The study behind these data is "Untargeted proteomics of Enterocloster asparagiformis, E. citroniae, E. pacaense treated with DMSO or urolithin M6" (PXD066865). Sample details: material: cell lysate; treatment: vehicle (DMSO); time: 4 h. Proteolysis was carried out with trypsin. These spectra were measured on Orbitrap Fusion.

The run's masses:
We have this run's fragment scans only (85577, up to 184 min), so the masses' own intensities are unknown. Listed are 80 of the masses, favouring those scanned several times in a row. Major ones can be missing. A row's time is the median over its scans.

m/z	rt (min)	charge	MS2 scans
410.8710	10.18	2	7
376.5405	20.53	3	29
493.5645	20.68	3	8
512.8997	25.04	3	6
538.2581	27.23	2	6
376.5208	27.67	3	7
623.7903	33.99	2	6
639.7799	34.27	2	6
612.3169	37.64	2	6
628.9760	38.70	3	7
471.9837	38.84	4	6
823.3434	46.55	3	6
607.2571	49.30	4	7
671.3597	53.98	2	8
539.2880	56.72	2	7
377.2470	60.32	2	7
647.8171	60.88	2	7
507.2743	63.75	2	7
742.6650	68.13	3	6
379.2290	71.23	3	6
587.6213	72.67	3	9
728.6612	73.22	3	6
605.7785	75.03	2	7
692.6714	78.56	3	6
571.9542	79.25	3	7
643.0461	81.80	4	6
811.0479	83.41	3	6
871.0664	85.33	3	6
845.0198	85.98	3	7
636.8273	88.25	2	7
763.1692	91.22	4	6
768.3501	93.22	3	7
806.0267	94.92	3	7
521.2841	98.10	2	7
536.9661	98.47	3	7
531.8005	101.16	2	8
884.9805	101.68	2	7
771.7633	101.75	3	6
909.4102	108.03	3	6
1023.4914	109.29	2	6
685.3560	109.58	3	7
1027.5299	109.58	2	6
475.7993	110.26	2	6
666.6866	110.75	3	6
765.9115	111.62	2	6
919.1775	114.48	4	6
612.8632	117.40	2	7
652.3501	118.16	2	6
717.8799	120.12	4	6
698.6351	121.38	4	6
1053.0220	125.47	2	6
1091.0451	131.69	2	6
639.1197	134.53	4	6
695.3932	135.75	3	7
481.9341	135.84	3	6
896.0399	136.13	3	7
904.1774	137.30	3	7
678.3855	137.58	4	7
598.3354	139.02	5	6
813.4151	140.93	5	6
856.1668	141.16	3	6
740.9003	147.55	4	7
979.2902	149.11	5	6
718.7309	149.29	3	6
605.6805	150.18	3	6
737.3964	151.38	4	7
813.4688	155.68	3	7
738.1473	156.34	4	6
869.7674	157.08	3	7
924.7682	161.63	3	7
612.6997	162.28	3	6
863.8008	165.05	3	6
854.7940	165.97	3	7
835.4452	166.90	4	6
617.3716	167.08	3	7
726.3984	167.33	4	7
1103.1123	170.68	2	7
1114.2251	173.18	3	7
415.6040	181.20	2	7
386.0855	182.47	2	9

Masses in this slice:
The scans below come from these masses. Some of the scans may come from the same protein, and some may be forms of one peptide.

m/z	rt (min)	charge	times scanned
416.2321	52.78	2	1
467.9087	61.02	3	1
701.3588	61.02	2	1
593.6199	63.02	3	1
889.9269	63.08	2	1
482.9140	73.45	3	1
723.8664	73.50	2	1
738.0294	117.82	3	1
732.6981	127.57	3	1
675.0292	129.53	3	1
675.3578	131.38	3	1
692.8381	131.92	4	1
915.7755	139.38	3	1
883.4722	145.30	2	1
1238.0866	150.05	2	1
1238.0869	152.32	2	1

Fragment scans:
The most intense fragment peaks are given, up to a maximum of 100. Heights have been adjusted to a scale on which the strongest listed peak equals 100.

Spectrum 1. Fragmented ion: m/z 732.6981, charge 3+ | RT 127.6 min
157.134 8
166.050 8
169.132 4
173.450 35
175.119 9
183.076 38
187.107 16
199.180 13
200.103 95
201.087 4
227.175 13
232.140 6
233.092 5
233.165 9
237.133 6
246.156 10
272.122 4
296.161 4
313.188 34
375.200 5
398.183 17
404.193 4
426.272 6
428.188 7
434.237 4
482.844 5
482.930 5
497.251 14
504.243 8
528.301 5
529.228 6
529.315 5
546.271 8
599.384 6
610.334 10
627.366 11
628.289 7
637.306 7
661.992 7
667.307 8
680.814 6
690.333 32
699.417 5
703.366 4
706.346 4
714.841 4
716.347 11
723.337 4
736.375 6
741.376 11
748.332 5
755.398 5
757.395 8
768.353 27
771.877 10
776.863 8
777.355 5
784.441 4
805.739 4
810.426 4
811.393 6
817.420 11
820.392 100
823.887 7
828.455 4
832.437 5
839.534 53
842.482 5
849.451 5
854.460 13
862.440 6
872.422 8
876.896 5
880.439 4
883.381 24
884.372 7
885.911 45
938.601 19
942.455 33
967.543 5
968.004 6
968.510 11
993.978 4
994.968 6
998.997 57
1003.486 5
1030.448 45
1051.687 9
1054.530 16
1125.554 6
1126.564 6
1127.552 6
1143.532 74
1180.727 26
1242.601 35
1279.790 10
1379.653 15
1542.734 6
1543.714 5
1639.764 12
Matched peaks:
820.392,y13++
200.103,b2
1143.532,y9
998.997,y16++
1030.448,y8
885.911,y14++
183.076,b2-NH3
1242.601,y10
313.188,b3
942.455,y15++
690.333,y11++
768.353,y6
883.381,y7
398.183,internal PYH
1379.653,y11
497.251,internal PYHV
227.175,internal IL
199.180,internal IL-CO
1639.764,y13
246.156,y2
610.334,internal PYHVL
175.119,y1
504.243,y4
667.307,y5
426.272,b4
1542.734,y12
811.393,y13-H2O++
237.133,internal HV
375.200,y3
296.161,b3-NH3
201.087,internal EA
Best match: AQILMPYHVLFDTYEEAR
Probability: 99%

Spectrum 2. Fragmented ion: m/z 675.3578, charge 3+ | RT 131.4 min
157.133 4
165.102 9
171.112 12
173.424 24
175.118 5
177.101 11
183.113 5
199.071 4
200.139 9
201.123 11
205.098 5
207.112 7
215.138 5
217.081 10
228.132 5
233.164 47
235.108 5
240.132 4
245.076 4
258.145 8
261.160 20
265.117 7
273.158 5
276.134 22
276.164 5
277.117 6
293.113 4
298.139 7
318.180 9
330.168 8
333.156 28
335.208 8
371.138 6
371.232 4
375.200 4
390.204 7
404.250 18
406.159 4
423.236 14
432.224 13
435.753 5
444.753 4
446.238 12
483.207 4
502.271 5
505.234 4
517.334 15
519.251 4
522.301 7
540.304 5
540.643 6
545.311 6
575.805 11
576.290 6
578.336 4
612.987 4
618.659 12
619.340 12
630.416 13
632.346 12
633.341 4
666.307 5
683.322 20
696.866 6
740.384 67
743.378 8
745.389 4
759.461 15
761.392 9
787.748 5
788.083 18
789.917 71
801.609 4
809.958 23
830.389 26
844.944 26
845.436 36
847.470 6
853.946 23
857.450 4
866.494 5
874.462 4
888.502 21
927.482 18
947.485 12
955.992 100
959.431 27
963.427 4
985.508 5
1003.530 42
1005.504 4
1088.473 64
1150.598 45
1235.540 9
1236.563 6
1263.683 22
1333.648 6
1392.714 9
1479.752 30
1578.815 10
Matched peaks:
955.992,y16++
789.917,y13++
740.384,y12++
233.164,internal LF-CO
1150.598,y9
1003.530,y8
845.436,y14-NH3++
1479.752,y12
333.156,internal GFQ
844.944,y14-H2O++
853.946,y14++
276.134,internal FQ
1263.683,y10
888.502,y7
261.160,internal LF
404.250,y3
927.482,y15++
517.334,y4
759.461,y6
432.224,internal GFQV
630.416,y5
171.112,b2
632.346,b6
446.238,b4
618.659,y15+++
947.485,y16-NH3++
575.805,y9++
177.101,internal GF-CO
217.081,internal SE
1578.815,y13
318.180,b3
1392.714,y11
761.392,b7
200.139,internal QV-CO
743.378,b7-H2O
330.168,internal SEL
258.145,y2-H2O
390.204,internal ELF
696.866,y11++
545.311,b5
205.098,internal GF
228.132,internal QV
435.753,y7-H2O++
502.271,y8++
985.508,y8-H2O
874.462,b8
199.071,internal SE-H2O
444.753,y7++
857.450,b8-NH3
371.232,y6-H2O++
375.200,internal FQV
245.076,internal DE
Best match: IGFQVSELFDEELLKEK
Probability: 99%

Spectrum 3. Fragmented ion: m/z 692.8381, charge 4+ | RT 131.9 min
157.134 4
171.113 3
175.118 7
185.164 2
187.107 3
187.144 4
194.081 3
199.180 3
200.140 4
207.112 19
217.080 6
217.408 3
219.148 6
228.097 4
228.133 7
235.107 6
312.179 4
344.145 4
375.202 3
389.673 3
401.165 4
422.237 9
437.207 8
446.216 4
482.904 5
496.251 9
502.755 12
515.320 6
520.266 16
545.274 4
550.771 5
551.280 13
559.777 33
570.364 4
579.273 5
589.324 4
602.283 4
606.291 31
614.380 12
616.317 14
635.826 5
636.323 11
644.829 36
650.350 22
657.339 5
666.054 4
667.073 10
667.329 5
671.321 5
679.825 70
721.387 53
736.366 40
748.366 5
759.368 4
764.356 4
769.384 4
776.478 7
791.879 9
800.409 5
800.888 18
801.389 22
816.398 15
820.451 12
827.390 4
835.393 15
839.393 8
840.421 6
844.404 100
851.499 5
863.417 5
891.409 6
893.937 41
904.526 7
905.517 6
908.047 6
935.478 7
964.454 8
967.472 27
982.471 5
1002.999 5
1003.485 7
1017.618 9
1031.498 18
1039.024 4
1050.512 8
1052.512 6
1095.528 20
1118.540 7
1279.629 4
Matched peaks:
844.404,y14++
679.825,y11++
893.937,y15++
736.366,y12++
606.291,y10++
967.472,y16++
801.389,y13++ M+1
1095.528,y20++
207.112,a2
1031.498,y18++
800.888,y13++
520.266,y8++
816.398,y23+++
835.393,b10
551.280,a6
791.879,y13-H2O++
964.454,b11-H2O
175.118,y1
228.133,internal AVG
235.107,b2
217.080,internal SE
1002.999,y17++
579.273,b6
764.356,b9
312.179,y2
375.202,internal GAFV
171.113,internal AV
187.107,internal VS
Best match: AYSSAVGAGAFVSEIFGDEAEELRHR
Probability: 99%

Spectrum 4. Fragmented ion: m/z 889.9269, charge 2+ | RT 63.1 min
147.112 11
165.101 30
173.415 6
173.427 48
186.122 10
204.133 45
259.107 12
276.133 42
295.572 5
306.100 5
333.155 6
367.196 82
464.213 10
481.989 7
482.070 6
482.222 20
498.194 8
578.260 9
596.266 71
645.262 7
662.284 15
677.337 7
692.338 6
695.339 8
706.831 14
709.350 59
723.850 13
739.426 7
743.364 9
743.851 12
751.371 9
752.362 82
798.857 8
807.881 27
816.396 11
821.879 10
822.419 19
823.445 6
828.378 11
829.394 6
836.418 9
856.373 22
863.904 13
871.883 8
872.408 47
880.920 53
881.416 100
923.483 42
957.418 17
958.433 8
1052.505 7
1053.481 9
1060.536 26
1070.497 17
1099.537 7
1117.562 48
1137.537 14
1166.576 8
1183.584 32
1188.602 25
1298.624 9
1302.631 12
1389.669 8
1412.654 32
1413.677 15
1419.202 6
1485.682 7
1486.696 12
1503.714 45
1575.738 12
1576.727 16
Matched peaks:
881.416,precursor-NH3++
367.196,y3
752.362,y15++
596.266,y5
709.350,y6
880.920,precursor-H2O++
1117.562,y10
1503.714,y15
204.133,y2
276.133,b2
923.483,y8
1412.654,b14
1183.584,b12
1060.536,y9
1188.602,y11
856.373,b9
482.222,y4
957.418,b10
1070.497,b11
662.284,b7
706.831,b14++
723.850,y14++
259.107,b2-NH3
1302.631,y12
743.851,y15-NH3++
1486.696,y15-NH3
816.396,y16++
147.112,y1
828.378,a9
186.122,y2-H2O
464.213,y4-H2O
578.260,y5-H2O
1053.481,b11-NH3
743.364,y15-H2O++
695.339,y13++
1389.669,y13
645.262,b7-NH3
333.155,b3
Best match: FQGGSNAGHTIINDYGK
Probability: 99%

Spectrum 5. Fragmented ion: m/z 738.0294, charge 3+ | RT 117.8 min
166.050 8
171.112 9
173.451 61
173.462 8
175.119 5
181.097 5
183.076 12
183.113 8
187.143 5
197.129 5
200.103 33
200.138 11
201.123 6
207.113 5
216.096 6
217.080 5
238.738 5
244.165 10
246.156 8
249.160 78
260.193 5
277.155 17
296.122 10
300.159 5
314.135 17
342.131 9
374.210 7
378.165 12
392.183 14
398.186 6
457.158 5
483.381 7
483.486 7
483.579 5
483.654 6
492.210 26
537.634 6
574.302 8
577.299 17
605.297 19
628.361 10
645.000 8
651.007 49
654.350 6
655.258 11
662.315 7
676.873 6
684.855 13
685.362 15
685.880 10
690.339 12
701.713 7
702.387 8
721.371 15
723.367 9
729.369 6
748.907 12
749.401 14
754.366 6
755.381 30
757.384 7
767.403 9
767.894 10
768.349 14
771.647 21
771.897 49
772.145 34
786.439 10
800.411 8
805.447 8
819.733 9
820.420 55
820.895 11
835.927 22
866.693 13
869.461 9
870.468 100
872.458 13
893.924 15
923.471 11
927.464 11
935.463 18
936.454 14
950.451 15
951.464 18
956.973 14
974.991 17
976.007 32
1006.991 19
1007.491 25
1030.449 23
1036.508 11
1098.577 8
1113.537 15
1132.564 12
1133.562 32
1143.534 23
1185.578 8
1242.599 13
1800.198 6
Against scan 1, the neutral mass is about 15.99 Da heavier. Shared peaks include scan 1's b2, y1, y2, y6, y8, y9, y10 and y11++. Shifted by that mass, divided by the ion's charge: that scan's y15++ to 950.451, y16++ to 1006.991.
Matched peaks:
200.103,b2
1007.491,y16++ M+1
1143.534,y9
1030.449,y8
1006.991,y16++
974.991,y16-CH4SO++
950.451,y15++
768.349,y6
1242.599,y10
690.339,y11++
183.076,b2-NH3
246.156,y2
175.119,y1
Best match: AQILM[Oxidation]PYHVLFDTYEEAR
Probability: 90%

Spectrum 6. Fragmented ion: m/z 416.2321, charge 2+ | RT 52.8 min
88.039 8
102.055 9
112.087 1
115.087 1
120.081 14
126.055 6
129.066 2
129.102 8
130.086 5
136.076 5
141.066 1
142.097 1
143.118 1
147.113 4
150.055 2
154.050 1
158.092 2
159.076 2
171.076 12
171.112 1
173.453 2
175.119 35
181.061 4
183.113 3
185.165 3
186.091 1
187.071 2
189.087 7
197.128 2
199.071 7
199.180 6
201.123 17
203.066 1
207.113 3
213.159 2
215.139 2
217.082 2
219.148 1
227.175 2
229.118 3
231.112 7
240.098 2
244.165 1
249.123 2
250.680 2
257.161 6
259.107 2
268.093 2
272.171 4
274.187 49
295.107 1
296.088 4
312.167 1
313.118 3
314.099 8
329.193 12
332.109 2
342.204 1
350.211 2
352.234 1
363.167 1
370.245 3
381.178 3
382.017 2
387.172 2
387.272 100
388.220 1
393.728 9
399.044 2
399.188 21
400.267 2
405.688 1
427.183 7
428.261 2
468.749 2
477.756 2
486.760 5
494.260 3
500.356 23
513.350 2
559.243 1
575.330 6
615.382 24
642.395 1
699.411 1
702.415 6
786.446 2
Matched peaks:
387.272,y3
274.187,y2
175.119,y1
615.382,y5
500.356,y4
201.123,internal DI-CO
102.055,a1
314.099,b3-H2O
88.039,immonium D
199.071,b2-H2O
427.183,b4-H2O
189.087,a2
702.415,y6
199.180,internal II-CO
257.161,y2-NH3
229.118,internal DI
370.245,y3-NH3
185.165,internal IV-CO
332.109,b3
227.175,internal II
158.092,y1-NH3
213.159,internal IV
250.680,y4++
217.082,b2
342.204,internal DII
203.066,internal SD
112.087,immonium R-NH3
Best match: ESDIIVR
Probability: 99%

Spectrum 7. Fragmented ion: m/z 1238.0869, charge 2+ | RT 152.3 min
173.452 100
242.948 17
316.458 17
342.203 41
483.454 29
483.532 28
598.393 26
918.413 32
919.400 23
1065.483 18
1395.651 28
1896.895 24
Matched peaks:
918.413,y8
1896.895,y18
1065.483,y9
Best match: AYSSAVGAGAFVSEIFGDEAEELR
Probability: 30%
Alternative assignments: AYSSAVGAGAFVSELFGDEAEELR, 30%

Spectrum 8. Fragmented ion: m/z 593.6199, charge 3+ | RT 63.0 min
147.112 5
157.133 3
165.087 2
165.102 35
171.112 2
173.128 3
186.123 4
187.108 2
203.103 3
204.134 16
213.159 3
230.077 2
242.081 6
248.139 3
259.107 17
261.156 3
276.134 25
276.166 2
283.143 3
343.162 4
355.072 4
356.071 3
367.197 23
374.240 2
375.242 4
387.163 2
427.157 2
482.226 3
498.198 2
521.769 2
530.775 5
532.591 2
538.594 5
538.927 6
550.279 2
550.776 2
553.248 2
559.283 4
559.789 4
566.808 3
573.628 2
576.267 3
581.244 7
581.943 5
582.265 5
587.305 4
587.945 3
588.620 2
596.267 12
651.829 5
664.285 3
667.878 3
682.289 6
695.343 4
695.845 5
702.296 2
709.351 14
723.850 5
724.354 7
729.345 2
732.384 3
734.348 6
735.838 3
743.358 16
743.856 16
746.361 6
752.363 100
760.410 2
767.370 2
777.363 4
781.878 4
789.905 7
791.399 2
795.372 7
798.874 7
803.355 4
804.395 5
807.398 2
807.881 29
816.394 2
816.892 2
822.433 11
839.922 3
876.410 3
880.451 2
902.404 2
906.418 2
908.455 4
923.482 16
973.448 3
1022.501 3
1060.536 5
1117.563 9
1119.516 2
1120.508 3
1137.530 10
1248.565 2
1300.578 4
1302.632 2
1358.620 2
Same neutral mass as scan 4, in a different charge state and at about the same time. Recurring here: that scan's y8, y9, y10, y12, y13++, y14++, y15++ and y16++.
Matched peaks:
752.363,y15++
276.134,b2
367.197,y3
259.107,b2-NH3
923.482,y8
743.856,y15-NH3++
743.358,y15-H2O++
204.134,y2
709.351,y6
596.267,y5
822.433,y7
1117.563,y10
724.354,y14++ M+1
695.845,y13++ M+1
1060.536,y9
147.112,y1
651.829,y12++
723.850,y14++
530.775,y9++
695.343,y13++
186.123,y2-H2O
343.162,internal IND
559.789,y10++ M+1
559.283,y10++
587.945,precursor-NH3+++
248.139,a2
482.226,y4
816.892,y16++ M+1
230.077,internal ND
187.108,y2-NH3
521.769,y9-H2O++
1302.632,y12
550.776,y10-NH3++
816.394,y16++
550.279,y10-H2O++
Best match: FQGGSNAGHTIINDYGK
Probability: 99%

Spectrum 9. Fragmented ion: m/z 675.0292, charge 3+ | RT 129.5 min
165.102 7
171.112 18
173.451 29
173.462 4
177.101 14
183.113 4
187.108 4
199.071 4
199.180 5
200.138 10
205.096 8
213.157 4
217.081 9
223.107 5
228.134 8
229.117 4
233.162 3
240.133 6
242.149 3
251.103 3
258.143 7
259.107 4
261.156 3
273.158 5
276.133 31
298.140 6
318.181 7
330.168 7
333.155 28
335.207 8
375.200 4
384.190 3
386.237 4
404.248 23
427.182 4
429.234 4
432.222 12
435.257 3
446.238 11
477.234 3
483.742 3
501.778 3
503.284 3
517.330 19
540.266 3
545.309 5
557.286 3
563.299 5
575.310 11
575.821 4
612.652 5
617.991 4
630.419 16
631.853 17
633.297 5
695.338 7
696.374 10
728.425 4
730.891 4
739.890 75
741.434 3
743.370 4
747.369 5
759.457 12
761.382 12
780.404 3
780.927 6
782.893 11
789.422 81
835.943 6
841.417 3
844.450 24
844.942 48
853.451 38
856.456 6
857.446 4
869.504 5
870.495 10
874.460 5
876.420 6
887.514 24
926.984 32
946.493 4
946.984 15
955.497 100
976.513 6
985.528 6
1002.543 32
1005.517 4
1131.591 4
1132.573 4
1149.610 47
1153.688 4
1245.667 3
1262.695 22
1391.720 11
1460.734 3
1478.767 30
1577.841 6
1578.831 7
Matched peaks:
955.497,y16++
789.422,y13++
739.890,y12++
844.942,y14-NH3++
1149.610,y9
853.451,y14++
1002.543,y8
926.984,y15++
276.133,internal FQ
1478.767,y12
333.155,internal GFQ
887.514,y7
844.450,y14-H2O++
404.248,y3
1262.695,y10
517.330,y4
171.112,b2
631.853,y10++
630.419,y5
946.984,y16-NH3++
177.101,internal GF-CO
432.222,internal GFQV
761.382,b7
759.457,y6
446.238,b4
575.310,y9++
1391.720,y11
200.138,internal QV-CO
696.374,y11++
870.495,y7-NH3
217.081,internal SE
205.096,internal GF
228.134,internal QV
318.181,b3
258.143,y2-H2O
330.168,internal SEL
1578.831,y13 M+1
985.528,y8-NH3
856.456,b8-H2O
1577.841,y13
874.460,b8
545.309,b5
869.504,y7-H2O
743.370,b7-H2O
429.234,internal VSEL
730.891,y12-H2O++
946.493,y16-H2O++
375.200,internal FQV
1132.573,y9-NH3
857.446,b8-NH3
1131.591,y9-H2O
187.108,internal VS
386.237,y3-H2O
199.071,internal SE-H2O
1245.667,y10-NH3
501.778,y8++
435.257,y7-H2O++
477.234,internal SELF
Best match: IGFQVSELFDQELLKEK
Probability: 99%

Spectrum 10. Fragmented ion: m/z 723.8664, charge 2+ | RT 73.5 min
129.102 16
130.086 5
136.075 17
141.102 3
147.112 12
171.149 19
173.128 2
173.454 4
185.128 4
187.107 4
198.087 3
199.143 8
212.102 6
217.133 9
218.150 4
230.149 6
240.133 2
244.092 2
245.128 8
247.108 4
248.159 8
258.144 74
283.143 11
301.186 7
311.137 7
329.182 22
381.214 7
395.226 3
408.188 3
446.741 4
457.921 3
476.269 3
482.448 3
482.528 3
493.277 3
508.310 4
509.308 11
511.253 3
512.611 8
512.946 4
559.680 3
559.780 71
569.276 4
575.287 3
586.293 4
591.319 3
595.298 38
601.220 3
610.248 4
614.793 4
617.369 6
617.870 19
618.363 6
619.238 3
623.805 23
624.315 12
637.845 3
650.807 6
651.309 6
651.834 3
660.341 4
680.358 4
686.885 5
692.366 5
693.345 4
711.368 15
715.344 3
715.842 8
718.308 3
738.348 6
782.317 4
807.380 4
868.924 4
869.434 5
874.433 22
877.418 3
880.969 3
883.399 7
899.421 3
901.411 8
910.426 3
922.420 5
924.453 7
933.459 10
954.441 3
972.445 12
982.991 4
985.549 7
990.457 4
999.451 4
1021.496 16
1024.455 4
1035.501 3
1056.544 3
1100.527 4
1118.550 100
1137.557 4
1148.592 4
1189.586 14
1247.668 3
Matched peaks:
1118.550,y9
258.144,b3
559.780,y9++
595.298,y10++
329.182,b4
874.433,y7
136.075,immonium Y
1021.496,y8
129.102,y1-H2O
711.368,y6
1189.586,y10
147.112,y1
509.308,y4
283.143,internal FY-CO
217.133,internal PF-CO
245.128,internal PF
311.137,internal FY
381.214,y3
301.186,a4
738.348,internal PFYSDK
651.309,b12++ M+1
230.149,a3
650.807,b12++
130.086,y1-NH3
185.128,internal IA
680.358,y12++
218.150,y2
610.248,internal PFYSD
586.293,y10-H2O++
1100.527,y9-H2O
715.344,precursor-NH3++
651.834,y11++
511.253,y8++
240.133,b3-H2O
Best match: SGIAPFYSDKYAK
Probability: 99%

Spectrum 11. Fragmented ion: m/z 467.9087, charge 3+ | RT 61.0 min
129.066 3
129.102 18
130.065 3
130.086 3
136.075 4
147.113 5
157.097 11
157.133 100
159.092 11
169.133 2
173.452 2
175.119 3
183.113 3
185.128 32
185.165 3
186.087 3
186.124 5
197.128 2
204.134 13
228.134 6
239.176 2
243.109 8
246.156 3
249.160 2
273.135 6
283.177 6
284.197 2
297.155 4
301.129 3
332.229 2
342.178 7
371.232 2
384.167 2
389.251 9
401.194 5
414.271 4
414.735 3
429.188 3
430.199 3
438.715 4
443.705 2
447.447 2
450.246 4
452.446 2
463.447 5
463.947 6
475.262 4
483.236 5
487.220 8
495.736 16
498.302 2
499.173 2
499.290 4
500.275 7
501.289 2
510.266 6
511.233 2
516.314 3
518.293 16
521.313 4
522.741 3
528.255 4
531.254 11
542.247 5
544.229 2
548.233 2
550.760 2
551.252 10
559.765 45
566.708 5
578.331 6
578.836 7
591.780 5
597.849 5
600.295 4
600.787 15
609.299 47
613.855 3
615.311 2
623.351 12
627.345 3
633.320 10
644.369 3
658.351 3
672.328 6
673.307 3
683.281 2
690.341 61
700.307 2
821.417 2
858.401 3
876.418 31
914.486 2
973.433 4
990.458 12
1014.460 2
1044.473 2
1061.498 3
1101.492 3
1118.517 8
Matched peaks:
157.133,a2
690.341,y7
609.299,y12++
559.765,y11++
185.128,b2
876.418,y8
129.102,y1-H2O
518.293,y5
495.736,y9++
600.787,y12-NH3++
204.134,y2
990.458,y9
159.092,immonium W
531.254,y10++
157.097,internal VG
551.252,y11-NH3++
633.320,y6
389.251,y4
1118.517,y11
487.220,y9-NH3++
243.109,internal GAN
342.178,internal VGAN
672.328,y7-H2O
228.134,internal VGA
273.135,internal NW-CO
186.124,y2-H2O
147.113,y1
973.433,y9-NH3
438.715,y8++
600.295,y12-H2O++
429.188,internal GANW
1061.498,y10
430.199,y8-NH3++
129.066,internal GA
301.129,internal NW
522.741,y10-NH3++
1101.492,y11-NH3
186.087,internal AN
130.086,y1-NH3
332.229,y3
284.197,b3
550.760,y11-H2O++
1044.473,y10-NH3
615.311,y6-H2O
Best match: AIVGANWGDEGKGK
Probability: 99%

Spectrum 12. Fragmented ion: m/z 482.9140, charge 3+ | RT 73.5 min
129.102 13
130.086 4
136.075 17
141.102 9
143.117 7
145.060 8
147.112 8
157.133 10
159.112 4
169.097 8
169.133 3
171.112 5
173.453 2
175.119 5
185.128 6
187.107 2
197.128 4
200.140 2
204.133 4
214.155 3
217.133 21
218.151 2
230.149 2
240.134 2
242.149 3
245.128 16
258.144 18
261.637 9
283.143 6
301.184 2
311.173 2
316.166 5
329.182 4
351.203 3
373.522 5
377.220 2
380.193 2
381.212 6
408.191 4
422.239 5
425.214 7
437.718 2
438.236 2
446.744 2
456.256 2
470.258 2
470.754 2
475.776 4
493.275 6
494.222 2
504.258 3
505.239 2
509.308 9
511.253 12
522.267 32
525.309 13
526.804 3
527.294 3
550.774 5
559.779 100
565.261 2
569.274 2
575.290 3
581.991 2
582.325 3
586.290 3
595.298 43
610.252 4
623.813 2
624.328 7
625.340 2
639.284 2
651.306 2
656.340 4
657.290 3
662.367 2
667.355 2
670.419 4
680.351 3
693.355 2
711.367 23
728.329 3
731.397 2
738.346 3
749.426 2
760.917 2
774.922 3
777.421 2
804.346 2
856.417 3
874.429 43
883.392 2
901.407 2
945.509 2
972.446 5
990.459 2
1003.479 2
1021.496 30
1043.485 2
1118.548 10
Same neutral mass as scan 10, at another charge and at about the same time. The peaks in common include scan 10's y6, y7, y8, y8++, y9, y9++, y10++ and y12++.
Matched peaks:
559.779,y9++
874.429,y7
595.298,y10++
1021.496,y8
711.367,y6
217.133,internal PF-CO
258.144,b3
136.075,immonium Y
245.128,internal PF
129.102,y1-H2O
511.253,y8++
1118.548,y9
157.133,internal IA-CO
141.102,internal AP-CO
509.308,y4
147.112,y1
169.097,internal AP
145.060,b2
143.117,internal GI-CO
624.328,y5
185.128,internal IA
381.212,y3
171.112,internal GI
550.774,y9-H2O++
316.166,internal APF
610.252,internal PFYSD
408.191,internal PFY
130.086,y1-NH3
329.182,b4
856.417,y7-H2O
680.351,y12++
242.149,internal GIA
586.290,y10-H2O++
738.346,internal PFYSDK
494.222,internal YSDK
218.151,y2
240.134,b3-H2O
437.718,y7++
230.149,a3
200.140,y2-H2O
1003.479,y8-H2O
311.173,b4-H2O
301.184,a4
693.355,y6-H2O
Best match: SGIAPFYSDKYAK
Probability: 99%
Another precursor seems to contribute: NSPHLDGAYAAFGK, charge 3, m/z 483.24; its peaks: y2 204.133, y3 351.203, y4 422.239, y5 493.275, y6 656.340

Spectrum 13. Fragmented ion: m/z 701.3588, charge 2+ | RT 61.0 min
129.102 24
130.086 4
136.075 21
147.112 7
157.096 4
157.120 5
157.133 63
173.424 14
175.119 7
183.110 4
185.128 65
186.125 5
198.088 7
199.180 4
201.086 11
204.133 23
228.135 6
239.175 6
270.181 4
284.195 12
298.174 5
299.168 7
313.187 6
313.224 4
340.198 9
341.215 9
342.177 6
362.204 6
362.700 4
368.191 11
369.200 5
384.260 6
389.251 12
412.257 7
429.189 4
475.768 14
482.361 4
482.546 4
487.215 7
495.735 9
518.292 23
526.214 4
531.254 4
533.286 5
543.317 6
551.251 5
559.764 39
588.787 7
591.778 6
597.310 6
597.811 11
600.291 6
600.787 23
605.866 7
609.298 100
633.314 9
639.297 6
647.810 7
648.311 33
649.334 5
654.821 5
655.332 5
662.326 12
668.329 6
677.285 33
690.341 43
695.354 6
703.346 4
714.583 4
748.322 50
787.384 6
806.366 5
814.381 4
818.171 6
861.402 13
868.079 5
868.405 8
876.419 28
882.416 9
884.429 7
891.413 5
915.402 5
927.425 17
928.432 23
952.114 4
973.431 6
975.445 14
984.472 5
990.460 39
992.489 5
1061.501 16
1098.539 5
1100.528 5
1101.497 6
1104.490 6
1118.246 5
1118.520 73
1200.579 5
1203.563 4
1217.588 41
The same neutral mass as scan 11, in a different charge state and at about the same time. Recurring here: scan 11's y8, y9, y9++, y10, y10++, y11, y11++ and y12++.
Matched peaks:
609.298,y12++
1118.520,y11
185.128,b2
157.133,a2
690.341,y7
1217.588,y12
990.460,y9
559.764,y11++
876.419,y8
129.102,y1-H2O
518.292,y5
600.787,y12-NH3++
204.133,y2
1061.501,y10
389.251,y4
284.195,b3
633.314,y6
341.215,b4
495.735,y9++
884.429,b9
412.257,b5
147.112,y1
487.215,y9-NH3++
228.135,internal VGA
384.260,a5
342.177,internal VGAN
600.291,y12-H2O++
973.431,y9-NH3
1101.497,y11-NH3
695.354,b7-NH3
186.125,y2-H2O
551.251,y11-NH3++
313.224,a4
531.254,y10++
130.086,y1-NH3
270.181,internal IVG
429.189,internal GANW
157.096,internal VG
Best match: AIVGANWGDEGKGK
Probability: 99%

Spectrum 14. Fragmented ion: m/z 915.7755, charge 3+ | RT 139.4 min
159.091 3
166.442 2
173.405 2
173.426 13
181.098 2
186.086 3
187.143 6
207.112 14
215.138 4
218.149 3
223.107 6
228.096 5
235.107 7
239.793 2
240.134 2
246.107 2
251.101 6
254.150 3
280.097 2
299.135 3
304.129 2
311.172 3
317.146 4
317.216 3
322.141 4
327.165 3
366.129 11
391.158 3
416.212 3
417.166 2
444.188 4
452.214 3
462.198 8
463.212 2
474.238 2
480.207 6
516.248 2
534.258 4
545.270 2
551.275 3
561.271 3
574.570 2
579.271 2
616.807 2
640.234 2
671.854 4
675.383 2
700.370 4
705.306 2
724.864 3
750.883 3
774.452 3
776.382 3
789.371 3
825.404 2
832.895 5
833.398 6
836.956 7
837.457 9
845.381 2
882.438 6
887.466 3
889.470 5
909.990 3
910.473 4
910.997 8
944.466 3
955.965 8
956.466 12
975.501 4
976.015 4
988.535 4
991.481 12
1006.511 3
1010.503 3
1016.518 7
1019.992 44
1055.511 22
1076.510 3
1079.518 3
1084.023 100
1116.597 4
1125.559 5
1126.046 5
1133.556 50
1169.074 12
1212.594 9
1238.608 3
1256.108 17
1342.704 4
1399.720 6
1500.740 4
Matched peaks:
1084.023,y20++
1133.556,y21++
1019.992,y18++
1055.511,y19++
1256.108,y24++
207.112,a2
956.466,y16++ M+1
991.481,y17++
1169.074,y22++
1212.594,y23++
955.965,y16++
462.198,b5-H2O
1016.518,y8
235.107,b2
223.107,internal YS-CO
833.398,y14++ M+1
882.438,y15++
480.207,b5
251.101,internal YS
832.895,y14++
228.096,internal SSA-H2O
322.141,b3
186.086,internal GAG
452.214,a5
561.271,b6-H2O
391.158,b4-H2O
724.864,y12++
887.466,y7
579.271,b6
304.129,b3-H2O
246.107,internal SSA
Best match: AYSSAVGAGAFVSEIFGDEAEELRNR
Probability: 99%

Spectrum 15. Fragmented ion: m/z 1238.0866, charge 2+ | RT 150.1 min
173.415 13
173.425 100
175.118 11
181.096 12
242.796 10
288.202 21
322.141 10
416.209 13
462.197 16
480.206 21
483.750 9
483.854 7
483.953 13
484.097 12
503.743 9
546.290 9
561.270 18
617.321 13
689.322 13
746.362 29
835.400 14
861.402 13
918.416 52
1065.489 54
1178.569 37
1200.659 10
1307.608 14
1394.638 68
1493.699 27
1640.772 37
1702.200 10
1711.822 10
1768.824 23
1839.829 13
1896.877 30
Matched peaks:
1394.638,y12
1065.489,y9
918.416,y8
1178.569,y10
1640.772,y14
1896.877,y18
746.362,y6
1493.699,y13
1768.824,y16
480.206,b5
288.202,y2
561.270,b6-H2O
462.197,b5-H2O
835.400,b10
1307.608,y11
689.322,b8-H2O
617.321,y5
861.402,y7
175.118,y1
1711.822,y15
322.141,b3
546.290,y4
Best match: AYSSAVGAGAFVSEIFGDEAEELR
Probability: 50%
Alternative assignments: AYSSAVGAGAFVSELFGDEAEELR, 50%

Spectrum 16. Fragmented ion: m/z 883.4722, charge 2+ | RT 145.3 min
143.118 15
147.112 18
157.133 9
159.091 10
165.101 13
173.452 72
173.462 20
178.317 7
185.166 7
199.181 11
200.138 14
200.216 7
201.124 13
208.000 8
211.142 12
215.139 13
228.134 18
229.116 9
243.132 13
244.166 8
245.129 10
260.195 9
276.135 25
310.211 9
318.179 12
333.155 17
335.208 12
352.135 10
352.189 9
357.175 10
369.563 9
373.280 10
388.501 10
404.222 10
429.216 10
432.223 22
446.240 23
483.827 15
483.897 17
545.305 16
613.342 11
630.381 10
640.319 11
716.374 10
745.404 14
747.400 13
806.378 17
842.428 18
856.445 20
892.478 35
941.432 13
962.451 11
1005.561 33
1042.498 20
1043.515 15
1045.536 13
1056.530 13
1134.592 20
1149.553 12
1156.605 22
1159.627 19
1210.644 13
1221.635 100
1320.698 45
Relative to scan 9, the neutral mass is about 257.14 Da lighter. Shared peaks include that scan's b3, b4 and b5. Moved by the same mass: that scan's y3 to 147.112 (y1 here), y4 to 260.195 (y2 here), y5 to 373.280 (y3 here), y7 to 630.381 (y5 here), y8 to 745.404 (y6 here).
Matched peaks:
1221.635,y10
1320.698,y11
892.478,y7
1005.561,y8
446.240,b4
432.223,internal GFQV
856.445,b8-H2O
1134.592,y9
147.112,y1
333.155,internal GFQ
545.305,b5
143.118,a2
745.404,y6
318.179,b3
716.374,y12-NH3++
630.381,y5
373.280,y3
429.216,b4-NH3
260.195,y2
Best match: IGFQVSELFDQELLK
Probability: 99%

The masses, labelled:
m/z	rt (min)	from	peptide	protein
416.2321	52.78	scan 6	ESDIIVR	purA
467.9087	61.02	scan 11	AIVGANWGDEGKGK	purA
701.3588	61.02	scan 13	AIVGANWGDEGKGK	purA
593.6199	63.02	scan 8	FQGGSNAGHTIINDYGK	purA
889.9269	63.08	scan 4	FQGGSNAGHTIINDYGK	purA
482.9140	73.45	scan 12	SGIAPFYSDKYAK	purA
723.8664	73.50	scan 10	SGIAPFYSDKYAK	purA
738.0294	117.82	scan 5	AQILM[Oxidation]PYHVLFDTYEEAR	purA
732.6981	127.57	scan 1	AQILMPYHVLFDTYEEAR	purA
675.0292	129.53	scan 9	IGFQVSELFDQELLKEK	purA
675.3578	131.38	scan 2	IGFQVSELFDEELLKEK	purA (or a close relative)
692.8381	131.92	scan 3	AYSSAVGAGAFVSEIFGDEAEELRHR	purA
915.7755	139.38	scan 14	AYSSAVGAGAFVSEIFGDEAEELRNR	a variant or close relative of purA
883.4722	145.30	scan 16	IGFQVSELFDQELLK	purA
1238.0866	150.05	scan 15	AYSSAVGAGAFVSEIFGDEAEELR (I or L uncertain)	purA
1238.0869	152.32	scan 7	AYSSAVGAGAFVSEIFGDEAEELR (only a guess)	purA, if the peptide is right

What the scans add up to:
- Scans 1, 2, 3, 4, 5, 6, 8, 9, 10, 11, 12, 13, 14, 15 and 16: 11 peptides of Adenylosuccinate synthetase (purA, A0A3E2VFR5, Enterocloster citroniae) or of its close relatives. Scan 7 may belong here too.